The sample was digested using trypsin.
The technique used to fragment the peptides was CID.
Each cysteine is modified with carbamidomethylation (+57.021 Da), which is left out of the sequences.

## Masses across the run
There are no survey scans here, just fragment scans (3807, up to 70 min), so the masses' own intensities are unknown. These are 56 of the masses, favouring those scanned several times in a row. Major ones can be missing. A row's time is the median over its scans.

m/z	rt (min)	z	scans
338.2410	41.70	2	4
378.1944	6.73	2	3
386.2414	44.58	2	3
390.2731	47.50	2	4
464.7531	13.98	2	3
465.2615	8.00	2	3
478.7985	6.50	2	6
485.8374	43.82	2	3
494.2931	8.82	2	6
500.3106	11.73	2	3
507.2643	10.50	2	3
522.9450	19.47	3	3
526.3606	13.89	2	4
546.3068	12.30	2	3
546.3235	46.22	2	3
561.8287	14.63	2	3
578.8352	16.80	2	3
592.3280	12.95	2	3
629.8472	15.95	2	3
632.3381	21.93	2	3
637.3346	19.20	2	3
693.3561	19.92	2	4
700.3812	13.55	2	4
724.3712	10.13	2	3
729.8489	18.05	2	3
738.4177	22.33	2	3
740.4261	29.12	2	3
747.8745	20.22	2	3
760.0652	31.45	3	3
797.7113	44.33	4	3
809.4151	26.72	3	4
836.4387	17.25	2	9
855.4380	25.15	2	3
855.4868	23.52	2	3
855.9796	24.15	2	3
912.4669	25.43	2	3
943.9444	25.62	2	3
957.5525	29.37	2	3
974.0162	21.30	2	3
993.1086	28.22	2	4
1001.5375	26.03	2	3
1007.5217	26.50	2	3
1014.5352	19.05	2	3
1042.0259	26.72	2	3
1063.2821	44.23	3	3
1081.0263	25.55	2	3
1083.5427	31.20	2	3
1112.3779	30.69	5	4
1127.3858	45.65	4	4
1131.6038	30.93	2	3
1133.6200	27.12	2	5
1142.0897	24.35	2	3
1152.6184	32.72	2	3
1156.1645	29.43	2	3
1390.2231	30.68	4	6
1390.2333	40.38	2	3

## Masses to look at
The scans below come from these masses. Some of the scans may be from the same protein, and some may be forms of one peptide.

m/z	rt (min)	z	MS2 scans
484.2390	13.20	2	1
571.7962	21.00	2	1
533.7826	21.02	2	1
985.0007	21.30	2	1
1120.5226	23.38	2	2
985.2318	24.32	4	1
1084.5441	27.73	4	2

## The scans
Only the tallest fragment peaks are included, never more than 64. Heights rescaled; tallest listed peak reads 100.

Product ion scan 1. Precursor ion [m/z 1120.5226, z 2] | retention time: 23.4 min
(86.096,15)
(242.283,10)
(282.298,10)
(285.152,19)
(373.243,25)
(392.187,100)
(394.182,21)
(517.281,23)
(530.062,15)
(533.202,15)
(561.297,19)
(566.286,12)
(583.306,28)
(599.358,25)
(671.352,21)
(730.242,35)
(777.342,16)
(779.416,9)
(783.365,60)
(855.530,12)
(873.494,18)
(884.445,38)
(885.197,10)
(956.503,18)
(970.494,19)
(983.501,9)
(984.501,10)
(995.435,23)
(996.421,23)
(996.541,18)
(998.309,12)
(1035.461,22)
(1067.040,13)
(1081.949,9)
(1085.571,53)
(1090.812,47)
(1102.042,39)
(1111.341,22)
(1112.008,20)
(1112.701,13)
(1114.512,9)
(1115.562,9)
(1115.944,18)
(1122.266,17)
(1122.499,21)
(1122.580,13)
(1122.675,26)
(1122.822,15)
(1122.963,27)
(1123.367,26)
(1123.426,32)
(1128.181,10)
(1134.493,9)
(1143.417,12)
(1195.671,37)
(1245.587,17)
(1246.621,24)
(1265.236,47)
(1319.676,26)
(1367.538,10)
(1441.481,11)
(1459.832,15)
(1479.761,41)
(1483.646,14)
Match: IGNIYAPEDCPDLCVNIVR plus a sodium ion in place of a proton (+21.982 Da), site not determined, probability 40%; something unlisted, probability 60%
Ions assigned:
(86.096,15) (imm(L/I))
(242.283,10) (unassigned)
(282.298,10) (unassigned)
(285.152,19) (b3)
(373.243,25) (unassigned)
(392.187,100) (unassigned)
(394.182,21) (unassigned)
(517.281,23) (unassigned)
(530.062,15) (unassigned)
(533.202,15) (unassigned)
(561.297,19) (b5)
(566.286,12) (unassigned)
(583.306,28) (unassigned)
(599.358,25) (unassigned)
(671.352,21) (unassigned)
(730.242,35) (unassigned)
(777.342,16) (unassigned)
(779.416,9) (unassigned)
(783.365,60) (unassigned)
(855.530,12) (unassigned)
(873.494,18) (y7)
(884.445,38) (unassigned)
(885.197,10) (unassigned)
(956.503,18) (unassigned)
(970.494,19) (y8-H2O)
(983.501,9) (unassigned)
(984.501,10) (unassigned)
(995.435,23) (b9)
(996.421,23) (unassigned)
(996.541,18) (unassigned)
(998.309,12) (unassigned)
(1035.461,22) (y17^2)
(1067.040,13) (unassigned)
(1081.949,9) (unassigned)
(1085.571,53) (y9)
(1090.812,47) (unassigned)
(1102.042,39) (unassigned)
(1111.341,22) (unassigned)
(1112.008,20) (prec-NH3^2)
(1112.701,13) (unassigned)
(1114.512,9) (unassigned)
(1115.562,9) (unassigned)
(1115.944,18) (unassigned)
(1122.266,17) (unassigned)
(1122.499,21) (unassigned)
(1122.580,13) (unassigned)
(1122.675,26) (unassigned)
(1122.822,15) (unassigned)
(1122.963,27) (unassigned)
(1123.367,26) (unassigned)
(1123.426,32) (unassigned)
(1128.181,10) (unassigned)
(1134.493,9) (unassigned)
(1143.417,12) (unassigned)
(1195.671,37) (unassigned)
(1245.587,17) (y10)
(1246.621,24) (unassigned)
(1265.236,47) (unassigned)
(1319.676,26) (unassigned)
(1367.538,10) (b12)
(1441.481,11) (unassigned)
(1459.832,15) (unassigned)
(1479.761,41) (unassigned)
(1483.646,14) (unassigned)

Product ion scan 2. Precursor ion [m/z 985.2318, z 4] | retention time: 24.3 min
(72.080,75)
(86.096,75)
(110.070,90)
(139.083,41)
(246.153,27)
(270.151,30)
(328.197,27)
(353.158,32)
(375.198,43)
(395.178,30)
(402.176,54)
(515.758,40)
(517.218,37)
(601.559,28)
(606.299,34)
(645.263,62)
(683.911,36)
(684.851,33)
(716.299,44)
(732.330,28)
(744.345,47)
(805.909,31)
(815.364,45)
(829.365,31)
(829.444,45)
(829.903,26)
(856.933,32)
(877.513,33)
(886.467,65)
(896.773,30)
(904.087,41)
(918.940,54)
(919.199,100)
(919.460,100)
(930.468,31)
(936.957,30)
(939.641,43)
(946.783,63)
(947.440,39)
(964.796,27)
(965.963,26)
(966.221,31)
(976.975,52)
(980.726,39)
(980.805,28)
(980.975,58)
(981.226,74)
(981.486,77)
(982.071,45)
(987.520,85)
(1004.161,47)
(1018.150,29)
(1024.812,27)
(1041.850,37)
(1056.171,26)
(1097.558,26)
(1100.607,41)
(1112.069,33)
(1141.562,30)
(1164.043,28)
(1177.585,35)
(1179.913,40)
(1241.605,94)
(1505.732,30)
Match: YTHNEAVITQAEVEEVHQFTPFHEITGGNAIVEAR at M+1, probability 60%; something unlisted, probability 40%
Ions assigned:
(72.080,75) (imm(V))
(86.096,75) (imm(L/I))
(110.070,90) (imm(H))
(139.083,41) (unassigned)
(246.153,27) (y2)
(270.151,30) (unassigned)
(328.197,27) (unassigned)
(353.158,32) (THN internal)
(375.198,43) (y3)
(395.178,30) (unassigned)
(402.176,54) (b3)
(515.758,40) (unassigned)
(517.218,37) (unassigned)
(601.559,28) (unassigned)
(606.299,34) (unassigned)
(645.263,62) (b5)
(683.911,36) (unassigned)
(684.851,33) (unassigned)
(716.299,44) (b6)
(732.330,28) (unassigned)
(744.345,47) (unassigned)
(805.909,31) (y15^2)
(815.364,45) (b7)
(829.365,31) (unassigned)
(829.444,45) (y8)
(829.903,26) (unassigned)
(856.933,32) (unassigned)
(877.513,33) (unassigned)
(886.467,65) (y9)
(896.773,30) (unassigned)
(904.087,41) (unassigned)
(918.940,54) (unassigned)
(919.199,100) (unassigned)
(919.460,100) (unassigned)
(930.468,31) (unassigned)
(936.957,30) (unassigned)
(939.641,43) (unassigned)
(946.783,63) (unassigned)
(947.440,39) (unassigned)
(964.796,27) (unassigned)
(965.963,26) (unassigned)
(966.221,31) (unassigned)
(976.975,52) (unassigned)
(980.726,39) (prec-NH3^4)
(980.805,28) (unassigned)
(980.975,58) (prec-NH3^4 iso1)
(981.226,74) (prec-NH3^4 iso2)
(981.486,77) (prec-NH3^4 iso3)
(982.071,45) (unassigned)
(987.520,85) (y10)
(1004.161,47) (unassigned)
(1018.150,29) (unassigned)
(1024.812,27) (unassigned)
(1041.850,37) (unassigned)
(1056.171,26) (unassigned)
(1097.558,26) (unassigned)
(1100.607,41) (y11)
(1112.069,33) (y20^2)
(1141.562,30) (unassigned)
(1164.043,28) (b20^2)
(1177.585,35) (unassigned)
(1179.913,40) (unassigned)
(1241.605,94) (unassigned)
(1505.732,30) (unassigned)

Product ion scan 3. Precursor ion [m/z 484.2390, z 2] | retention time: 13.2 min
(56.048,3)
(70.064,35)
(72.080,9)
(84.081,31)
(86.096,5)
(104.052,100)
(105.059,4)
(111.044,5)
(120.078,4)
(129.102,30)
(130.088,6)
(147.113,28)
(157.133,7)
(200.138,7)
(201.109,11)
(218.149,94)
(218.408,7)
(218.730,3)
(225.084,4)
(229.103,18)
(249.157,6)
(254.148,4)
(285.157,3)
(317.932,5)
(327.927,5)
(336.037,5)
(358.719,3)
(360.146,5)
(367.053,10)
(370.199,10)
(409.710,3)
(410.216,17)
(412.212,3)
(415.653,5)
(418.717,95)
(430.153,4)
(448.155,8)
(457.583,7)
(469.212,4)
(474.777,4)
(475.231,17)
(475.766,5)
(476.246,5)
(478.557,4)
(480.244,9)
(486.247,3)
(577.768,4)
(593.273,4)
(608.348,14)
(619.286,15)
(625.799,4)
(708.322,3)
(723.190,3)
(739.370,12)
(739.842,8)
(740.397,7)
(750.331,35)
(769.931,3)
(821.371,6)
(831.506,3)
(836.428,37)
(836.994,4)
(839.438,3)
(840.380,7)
Match: MPMKFDAK, probability 99%
Ions assigned:
(56.048,3) (unassigned)
(70.064,35) (imm(P))
(72.080,9) (unassigned)
(84.081,31) (imm(K-NH3))
(86.096,5) (unassigned)
(104.052,100) (imm(M))
(105.059,4) (unassigned)
(111.044,5) (unassigned)
(120.078,4) (imm(F))
(129.102,30) (y1-H2O)
(130.088,6) (y1-NH3)
(147.113,28) (y1)
(157.133,7) (unassigned)
(200.138,7) (y2-H2O)
(201.109,11) (a2)
(218.149,94) (y2)
(218.408,7) (unassigned)
(218.730,3) (unassigned)
(225.084,4) (unassigned)
(229.103,18) (b2)
(249.157,6) (unassigned)
(254.148,4) (unassigned)
(285.157,3) (unassigned)
(317.932,5) (unassigned)
(327.927,5) (unassigned)
(336.037,5) (unassigned)
(358.719,3) (unassigned)
(360.146,5) (b3)
(367.053,10) (unassigned)
(370.199,10) (y6^2)
(409.710,3) (y7-H2O^2)
(410.216,17) (unassigned)
(412.212,3) (unassigned)
(415.653,5) (unassigned)
(418.717,95) (y7^2)
(430.153,4) (unassigned)
(448.155,8) (unassigned)
(457.583,7) (unassigned)
(469.212,4) (unassigned)
(474.777,4) (unassigned)
(475.231,17) (prec-H2O^2)
(475.766,5) (unassigned)
(476.246,5) (unassigned)
(478.557,4) (unassigned)
(480.244,9) (y4)
(486.247,3) (unassigned)
(577.768,4) (unassigned)
(593.273,4) (unassigned)
(608.348,14) (y5)
(619.286,15) (PMKFD internal)
(625.799,4) (unassigned)
(708.322,3) (unassigned)
(723.190,3) (unassigned)
(739.370,12) (y6)
(739.842,8) (unassigned)
(740.397,7) (unassigned)
(750.331,35) (b6)
(769.931,3) (unassigned)
(821.371,6) (b7)
(831.506,3) (unassigned)
(836.428,37) (y7)
(836.994,4) (unassigned)
(839.438,3) (unassigned)
(840.380,7) (unassigned)

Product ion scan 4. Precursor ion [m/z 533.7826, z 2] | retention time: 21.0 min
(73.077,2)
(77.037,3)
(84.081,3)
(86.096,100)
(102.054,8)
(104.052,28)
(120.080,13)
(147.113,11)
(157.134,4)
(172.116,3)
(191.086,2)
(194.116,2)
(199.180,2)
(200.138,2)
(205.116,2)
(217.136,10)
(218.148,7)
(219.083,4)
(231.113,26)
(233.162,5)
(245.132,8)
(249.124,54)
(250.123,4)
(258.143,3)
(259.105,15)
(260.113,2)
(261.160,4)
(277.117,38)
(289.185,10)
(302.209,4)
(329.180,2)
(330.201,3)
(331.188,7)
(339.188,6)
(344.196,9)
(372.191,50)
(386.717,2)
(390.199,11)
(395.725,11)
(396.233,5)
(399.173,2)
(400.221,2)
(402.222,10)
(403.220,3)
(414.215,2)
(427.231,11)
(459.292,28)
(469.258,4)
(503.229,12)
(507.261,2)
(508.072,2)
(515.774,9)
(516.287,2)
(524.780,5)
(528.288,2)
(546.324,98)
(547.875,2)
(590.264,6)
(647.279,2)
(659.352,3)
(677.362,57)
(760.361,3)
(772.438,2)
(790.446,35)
Match: EFLMSGLAAK, probability 99%
Ions assigned:
(73.077,2) (unassigned)
(77.037,3) (unassigned)
(84.081,3) (imm(K-NH3))
(86.096,100) (imm(L/I))
(102.054,8) (a1)
(104.052,28) (imm(M))
(120.080,13) (imm(F))
(147.113,11) (y1)
(157.134,4) (unassigned)
(172.116,3) (unassigned)
(191.086,2) (unassigned)
(194.116,2) (unassigned)
(199.180,2) (unassigned)
(200.138,2) (y2-H2O)
(205.116,2) (unassigned)
(217.136,10) (LM-CO internal)
(218.148,7) (y2)
(219.083,4) (unassigned)
(231.113,26) (unassigned)
(233.162,5) (FL-CO internal)
(245.132,8) (LM internal)
(249.124,54) (a2)
(250.123,4) (unassigned)
(258.143,3) (SGL internal)
(259.105,15) (b2-H2O)
(260.113,2) (unassigned)
(261.160,4) (FL internal)
(277.117,38) (b2)
(289.185,10) (y3)
(302.209,4) (unassigned)
(329.180,2) (SGLA internal)
(330.201,3) (unassigned)
(331.188,7) (unassigned)
(339.188,6) (y7^2)
(344.196,9) (unassigned)
(372.191,50) (b3-H2O)
(386.717,2) (y8-H2O^2)
(390.199,11) (b3)
(395.725,11) (y8^2)
(396.233,5) (unassigned)
(399.173,2) (unassigned)
(400.221,2) (unassigned)
(402.222,10) (unassigned)
(403.220,3) (unassigned)
(414.215,2) (unassigned)
(427.231,11) (unassigned)
(459.292,28) (y5)
(469.258,4) (y9^2)
(503.229,12) (b4-H2O)
(507.261,2) (unassigned)
(508.072,2) (unassigned)
(515.774,9) (unassigned)
(516.287,2) (unassigned)
(524.780,5) (prec-H2O^2)
(528.288,2) (unassigned)
(546.324,98) (y6)
(547.875,2) (unassigned)
(590.264,6) (b5-H2O)
(647.279,2) (b6-H2O)
(659.352,3) (y7-H2O)
(677.362,57) (y7)
(760.361,3) (b7-H2O)
(772.438,2) (y8-H2O)
(790.446,35) (y8)

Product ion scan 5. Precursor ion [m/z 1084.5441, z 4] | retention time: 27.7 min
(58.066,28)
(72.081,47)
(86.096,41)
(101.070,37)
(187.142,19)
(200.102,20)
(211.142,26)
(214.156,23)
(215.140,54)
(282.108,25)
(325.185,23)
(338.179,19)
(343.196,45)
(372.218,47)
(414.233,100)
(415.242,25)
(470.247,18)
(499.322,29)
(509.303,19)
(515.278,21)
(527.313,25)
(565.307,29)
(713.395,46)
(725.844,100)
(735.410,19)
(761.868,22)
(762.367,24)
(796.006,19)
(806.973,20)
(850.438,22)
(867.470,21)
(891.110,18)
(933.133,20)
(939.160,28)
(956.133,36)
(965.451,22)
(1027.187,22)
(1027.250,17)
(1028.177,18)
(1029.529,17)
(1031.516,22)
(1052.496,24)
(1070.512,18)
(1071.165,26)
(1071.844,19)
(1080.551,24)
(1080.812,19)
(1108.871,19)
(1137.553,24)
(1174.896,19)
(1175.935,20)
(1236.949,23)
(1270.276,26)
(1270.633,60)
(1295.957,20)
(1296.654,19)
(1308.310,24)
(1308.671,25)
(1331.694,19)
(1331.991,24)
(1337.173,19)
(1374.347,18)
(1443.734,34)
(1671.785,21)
Match: LTQALTGQLSIPIKFEYSN[Deamidated]GHVGNLMAPDSVSDDGLNIYR, probability 45%; LTQALTGQLSIPIKFEYSNGHVGNLMAPDSVSDDGLNIYR at M+1, probability 20%; LTQALTGQLSIPIKFEYSNGHVGN[Deamidated]LMAPDSVSDDGLNIYR, probability 10%; LTQALTGQ[Deamidated]LSIPIKFEYSNGHVGNLMAPDSVSDDGLNIYR, probability 5%; something unlisted, probability 20%
Ions assigned (best match):
(58.066,28) (unassigned)
(72.081,47) (imm(V))
(86.096,41) (imm(L/I))
(101.070,37) (imm(Q))
(187.142,19) (a2)
(200.102,20) (unassigned)
(211.142,26) (unassigned)
(214.156,23) (unassigned)
(215.140,54) (b2)
(282.108,25) (unassigned)
(325.185,23) (b3-H2O)
(338.179,19) (y2)
(343.196,45) (b3)
(372.218,47) (unassigned)
(414.233,100) (b4)
(415.242,25) (unassigned)
(470.247,18) (unassigned)
(499.322,29) (a5)
(509.303,19) (b5-H2O)
(515.278,21) (unassigned)
(527.313,25) (b5)
(565.307,29) (y4)
(713.395,46) (unassigned)
(725.844,100) (y13^2)
(735.410,19) (y6)
(761.868,22) (unassigned)
(762.367,24) (unassigned)
(796.006,19) (unassigned)
(806.973,20) (unassigned)
(850.438,22) (y7)
(867.470,21) (unassigned)
(891.110,18) (unassigned)
(933.133,20) (unassigned)
(939.160,28) (unassigned)
(956.133,36) (unassigned)
(965.451,22) (y8)
(1027.187,22) (unassigned)
(1027.250,17) (unassigned)
(1028.177,18) (unassigned)
(1029.529,17) (unassigned)
(1031.516,22) (unassigned)
(1052.496,24) (y9)
(1070.512,18) (y29^3)
(1071.165,26) (unassigned)
(1071.844,19) (unassigned)
(1080.551,24) (unassigned)
(1080.812,19) (unassigned)
(1108.871,19) (unassigned)
(1137.553,24) (unassigned)
(1174.896,19) (y32^3)
(1175.935,20) (unassigned)
(1236.949,23) (unassigned)
(1270.276,26) (y35^3)
(1270.633,60) (unassigned)
(1295.957,20) (unassigned)
(1296.654,19) (unassigned)
(1308.310,24) (unassigned)
(1308.671,25) (unassigned)
(1331.694,19) (unassigned)
(1331.991,24) (unassigned)
(1337.173,19) (unassigned)
(1374.347,18) (y38^3)
(1443.734,34) (unassigned)
(1671.785,21) (unassigned)

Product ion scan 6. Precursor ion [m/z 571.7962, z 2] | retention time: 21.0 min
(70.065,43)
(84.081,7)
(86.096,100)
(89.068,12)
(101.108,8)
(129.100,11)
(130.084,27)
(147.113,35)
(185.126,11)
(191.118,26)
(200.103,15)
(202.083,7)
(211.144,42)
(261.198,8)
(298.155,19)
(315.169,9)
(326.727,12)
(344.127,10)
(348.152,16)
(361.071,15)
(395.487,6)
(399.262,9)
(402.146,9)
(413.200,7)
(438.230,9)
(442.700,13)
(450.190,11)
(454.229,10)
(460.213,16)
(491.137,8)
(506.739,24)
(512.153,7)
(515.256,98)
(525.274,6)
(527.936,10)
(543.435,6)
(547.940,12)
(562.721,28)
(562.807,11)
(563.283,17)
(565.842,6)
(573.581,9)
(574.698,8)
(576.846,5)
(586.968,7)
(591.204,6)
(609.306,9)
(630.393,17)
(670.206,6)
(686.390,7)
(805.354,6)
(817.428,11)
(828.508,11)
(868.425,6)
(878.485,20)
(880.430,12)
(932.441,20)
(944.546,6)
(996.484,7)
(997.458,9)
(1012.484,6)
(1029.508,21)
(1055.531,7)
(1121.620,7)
Match: LPDMILYQK and a sodium ion in place of a proton (+21.982 Da), position not fixed by the fragments, probability 90%
Ions assigned:
(70.065,43) (imm(P))
(84.081,7) (imm(K-NH3))
(86.096,100) (imm(L/I))
(89.068,12) (unassigned)
(101.108,8) (imm(K))
(129.100,11) (y1-H2O)
(130.084,27) (y1-NH3)
(147.113,35) (y1)
(185.126,11) (unassigned)
(191.118,26) (unassigned)
(200.103,15) (unassigned)
(202.083,7) (unassigned)
(211.144,42) (b2)
(261.198,8) (unassigned)
(298.155,19) (unassigned)
(315.169,9) (unassigned)
(326.727,12) (unassigned)
(344.127,10) (unassigned)
(348.152,16) (b3)
(361.071,15) (unassigned)
(395.487,6) (unassigned)
(399.262,9) (unassigned)
(402.146,9) (unassigned)
(413.200,7) (unassigned)
(438.230,9) (y3)
(442.700,13) (unassigned)
(450.190,11) (unassigned)
(454.229,10) (unassigned)
(460.213,16) (unassigned)
(491.137,8) (unassigned)
(506.739,24) (y8-NH3^2)
(512.153,7) (unassigned)
(515.256,98) (y8^2)
(525.274,6) (unassigned)
(527.936,10) (unassigned)
(543.435,6) (unassigned)
(547.940,12) (unassigned)
(562.721,28) (unassigned)
(562.807,11) (unassigned)
(563.283,17) (prec-NH3^2)
(565.842,6) (unassigned)
(573.581,9) (unassigned)
(574.698,8) (unassigned)
(576.846,5) (unassigned)
(586.968,7) (unassigned)
(591.204,6) (unassigned)
(609.306,9) (unassigned)
(630.393,17) (unassigned)
(670.206,6) (unassigned)
(686.390,7) (unassigned)
(805.354,6) (unassigned)
(817.428,11) (unassigned)
(828.508,11) (unassigned)
(868.425,6) (b7)
(878.485,20) (unassigned)
(880.430,12) (unassigned)
(932.441,20) (unassigned)
(944.546,6) (unassigned)
(996.484,7) (b8)
(997.458,9) (unassigned)
(1012.484,6) (y8-NH3)
(1029.508,21) (y8)
(1055.531,7) (unassigned)
(1121.620,7) (unassigned)

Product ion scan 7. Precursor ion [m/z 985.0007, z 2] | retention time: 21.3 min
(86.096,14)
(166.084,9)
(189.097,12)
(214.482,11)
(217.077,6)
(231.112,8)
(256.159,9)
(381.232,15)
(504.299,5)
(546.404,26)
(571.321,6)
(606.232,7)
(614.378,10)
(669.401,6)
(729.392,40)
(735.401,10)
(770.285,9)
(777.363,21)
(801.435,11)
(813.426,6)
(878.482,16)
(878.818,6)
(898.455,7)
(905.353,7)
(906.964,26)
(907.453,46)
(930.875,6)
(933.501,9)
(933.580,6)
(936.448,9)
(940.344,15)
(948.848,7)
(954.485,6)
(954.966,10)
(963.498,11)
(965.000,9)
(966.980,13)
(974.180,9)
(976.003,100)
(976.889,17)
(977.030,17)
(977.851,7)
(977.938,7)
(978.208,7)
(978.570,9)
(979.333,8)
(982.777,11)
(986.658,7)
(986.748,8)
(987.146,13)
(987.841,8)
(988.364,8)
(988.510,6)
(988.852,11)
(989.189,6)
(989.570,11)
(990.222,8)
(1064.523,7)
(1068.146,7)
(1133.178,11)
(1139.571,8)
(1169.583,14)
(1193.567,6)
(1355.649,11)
Match: TGGLQLVVYADTDSVRPR plus a sodium ion in place of a proton (+21.982 Da), site not determined, probability 25%; something unlisted, probability 75%
Ions assigned:
(86.096,14) (imm(L/I))
(166.084,9) (unassigned)
(189.097,12) (unassigned)
(214.482,11) (unassigned)
(217.077,6) (unassigned)
(231.112,8) (unassigned)
(256.159,9) (unassigned)
(381.232,15) (unassigned)
(504.299,5) (unassigned)
(546.404,26) (unassigned)
(571.321,6) (unassigned)
(606.232,7) (unassigned)
(614.378,10) (y5)
(669.401,6) (b7)
(729.392,40) (y6)
(735.401,10) (unassigned)
(770.285,9) (unassigned)
(777.363,21) (unassigned)
(801.435,11) (unassigned)
(813.426,6) (y7-NH3)
(878.482,16) (unassigned)
(878.818,6) (unassigned)
(898.455,7) (unassigned)
(905.353,7) (unassigned)
(906.964,26) (unassigned)
(907.453,46) (unassigned)
(930.875,6) (unassigned)
(933.501,9) (unassigned)
(933.580,6) (unassigned)
(936.448,9) (unassigned)
(940.344,15) (unassigned)
(948.848,7) (unassigned)
(954.485,6) (unassigned)
(954.966,10) (unassigned)
(963.498,11) (unassigned)
(965.000,9) (unassigned)
(966.980,13) (unassigned)
(974.180,9) (unassigned)
(976.003,100) (prec-H2O^2)
(976.889,17) (unassigned)
(977.030,17) (unassigned)
(977.851,7) (unassigned)
(977.938,7) (unassigned)
(978.208,7) (unassigned)
(978.570,9) (unassigned)
(979.333,8) (unassigned)
(982.777,11) (unassigned)
(986.658,7) (unassigned)
(986.748,8) (unassigned)
(987.146,13) (unassigned)
(987.841,8) (unassigned)
(988.364,8) (unassigned)
(988.510,6) (unassigned)
(988.852,11) (unassigned)
(989.189,6) (unassigned)
(989.570,11) (unassigned)
(990.222,8) (unassigned)
(1064.523,7) (unassigned)
(1068.146,7) (unassigned)
(1133.178,11) (unassigned)
(1139.571,8) (b11)
(1169.583,14) (unassigned)
(1193.567,6) (unassigned)
(1355.649,11) (b13)

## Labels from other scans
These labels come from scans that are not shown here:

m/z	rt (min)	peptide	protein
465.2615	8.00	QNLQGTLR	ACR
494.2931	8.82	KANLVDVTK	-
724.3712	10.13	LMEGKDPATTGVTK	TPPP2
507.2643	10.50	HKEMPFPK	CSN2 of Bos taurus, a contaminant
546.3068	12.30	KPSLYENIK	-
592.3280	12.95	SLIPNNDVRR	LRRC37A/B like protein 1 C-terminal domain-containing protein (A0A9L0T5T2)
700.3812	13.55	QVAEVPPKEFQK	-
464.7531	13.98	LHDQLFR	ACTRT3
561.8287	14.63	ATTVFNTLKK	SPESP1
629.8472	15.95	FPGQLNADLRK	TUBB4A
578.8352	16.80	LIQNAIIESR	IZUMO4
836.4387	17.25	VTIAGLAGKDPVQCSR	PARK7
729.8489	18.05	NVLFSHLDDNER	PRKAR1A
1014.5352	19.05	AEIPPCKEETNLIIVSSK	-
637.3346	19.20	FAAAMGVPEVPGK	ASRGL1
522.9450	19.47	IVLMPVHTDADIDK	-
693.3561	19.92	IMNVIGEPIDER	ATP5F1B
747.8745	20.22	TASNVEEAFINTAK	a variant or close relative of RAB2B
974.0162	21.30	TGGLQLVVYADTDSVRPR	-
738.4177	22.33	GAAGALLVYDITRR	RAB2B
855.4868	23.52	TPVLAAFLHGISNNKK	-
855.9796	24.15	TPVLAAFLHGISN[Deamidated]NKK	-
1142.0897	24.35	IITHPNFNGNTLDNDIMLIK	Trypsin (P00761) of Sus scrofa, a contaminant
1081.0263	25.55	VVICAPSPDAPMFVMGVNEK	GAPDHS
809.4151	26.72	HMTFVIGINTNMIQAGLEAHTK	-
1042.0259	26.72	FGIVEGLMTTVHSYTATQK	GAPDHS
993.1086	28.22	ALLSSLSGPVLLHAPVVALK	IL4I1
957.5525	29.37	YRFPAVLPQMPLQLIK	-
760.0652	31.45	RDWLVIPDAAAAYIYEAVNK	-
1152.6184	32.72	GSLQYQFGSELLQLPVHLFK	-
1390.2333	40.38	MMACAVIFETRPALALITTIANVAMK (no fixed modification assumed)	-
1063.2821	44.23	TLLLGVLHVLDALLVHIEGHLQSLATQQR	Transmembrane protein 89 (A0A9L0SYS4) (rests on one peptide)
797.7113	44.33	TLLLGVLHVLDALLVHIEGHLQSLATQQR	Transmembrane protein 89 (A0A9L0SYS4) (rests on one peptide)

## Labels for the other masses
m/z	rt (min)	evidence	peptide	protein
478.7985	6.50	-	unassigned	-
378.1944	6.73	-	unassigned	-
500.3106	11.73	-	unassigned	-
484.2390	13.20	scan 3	MPMKFDAK	-
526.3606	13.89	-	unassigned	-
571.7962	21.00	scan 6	LPDMILYQK and a sodium ion in place of a proton (+21.982 Da), position not fixed by the fragments	-
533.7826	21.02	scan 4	EFLMSGLAAK	-
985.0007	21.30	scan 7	TGGLQLVVYADTDSVRPR + a sodium ion in place of a proton (+21.982 Da) (site open) (only a guess)	-
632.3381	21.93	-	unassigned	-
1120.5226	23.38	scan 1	IGNIYAPEDCPDLCVNIVR + a sodium ion in place of a proton (+21.982 Da) (site open) (only a guess)	-
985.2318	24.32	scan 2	YTHNEAVITQAEVEEVHQFTPFHEITGGNAIVEAR at M+1 (uncertain)	-
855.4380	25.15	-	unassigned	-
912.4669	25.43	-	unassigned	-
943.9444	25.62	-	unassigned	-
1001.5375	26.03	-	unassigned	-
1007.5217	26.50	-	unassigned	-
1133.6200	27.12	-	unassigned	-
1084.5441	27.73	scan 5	LTQALTGQLSIPIKFEYSN[Deamidated]GHVGNLMAPDSVSDDGLNIYR (modification uncertain)	-
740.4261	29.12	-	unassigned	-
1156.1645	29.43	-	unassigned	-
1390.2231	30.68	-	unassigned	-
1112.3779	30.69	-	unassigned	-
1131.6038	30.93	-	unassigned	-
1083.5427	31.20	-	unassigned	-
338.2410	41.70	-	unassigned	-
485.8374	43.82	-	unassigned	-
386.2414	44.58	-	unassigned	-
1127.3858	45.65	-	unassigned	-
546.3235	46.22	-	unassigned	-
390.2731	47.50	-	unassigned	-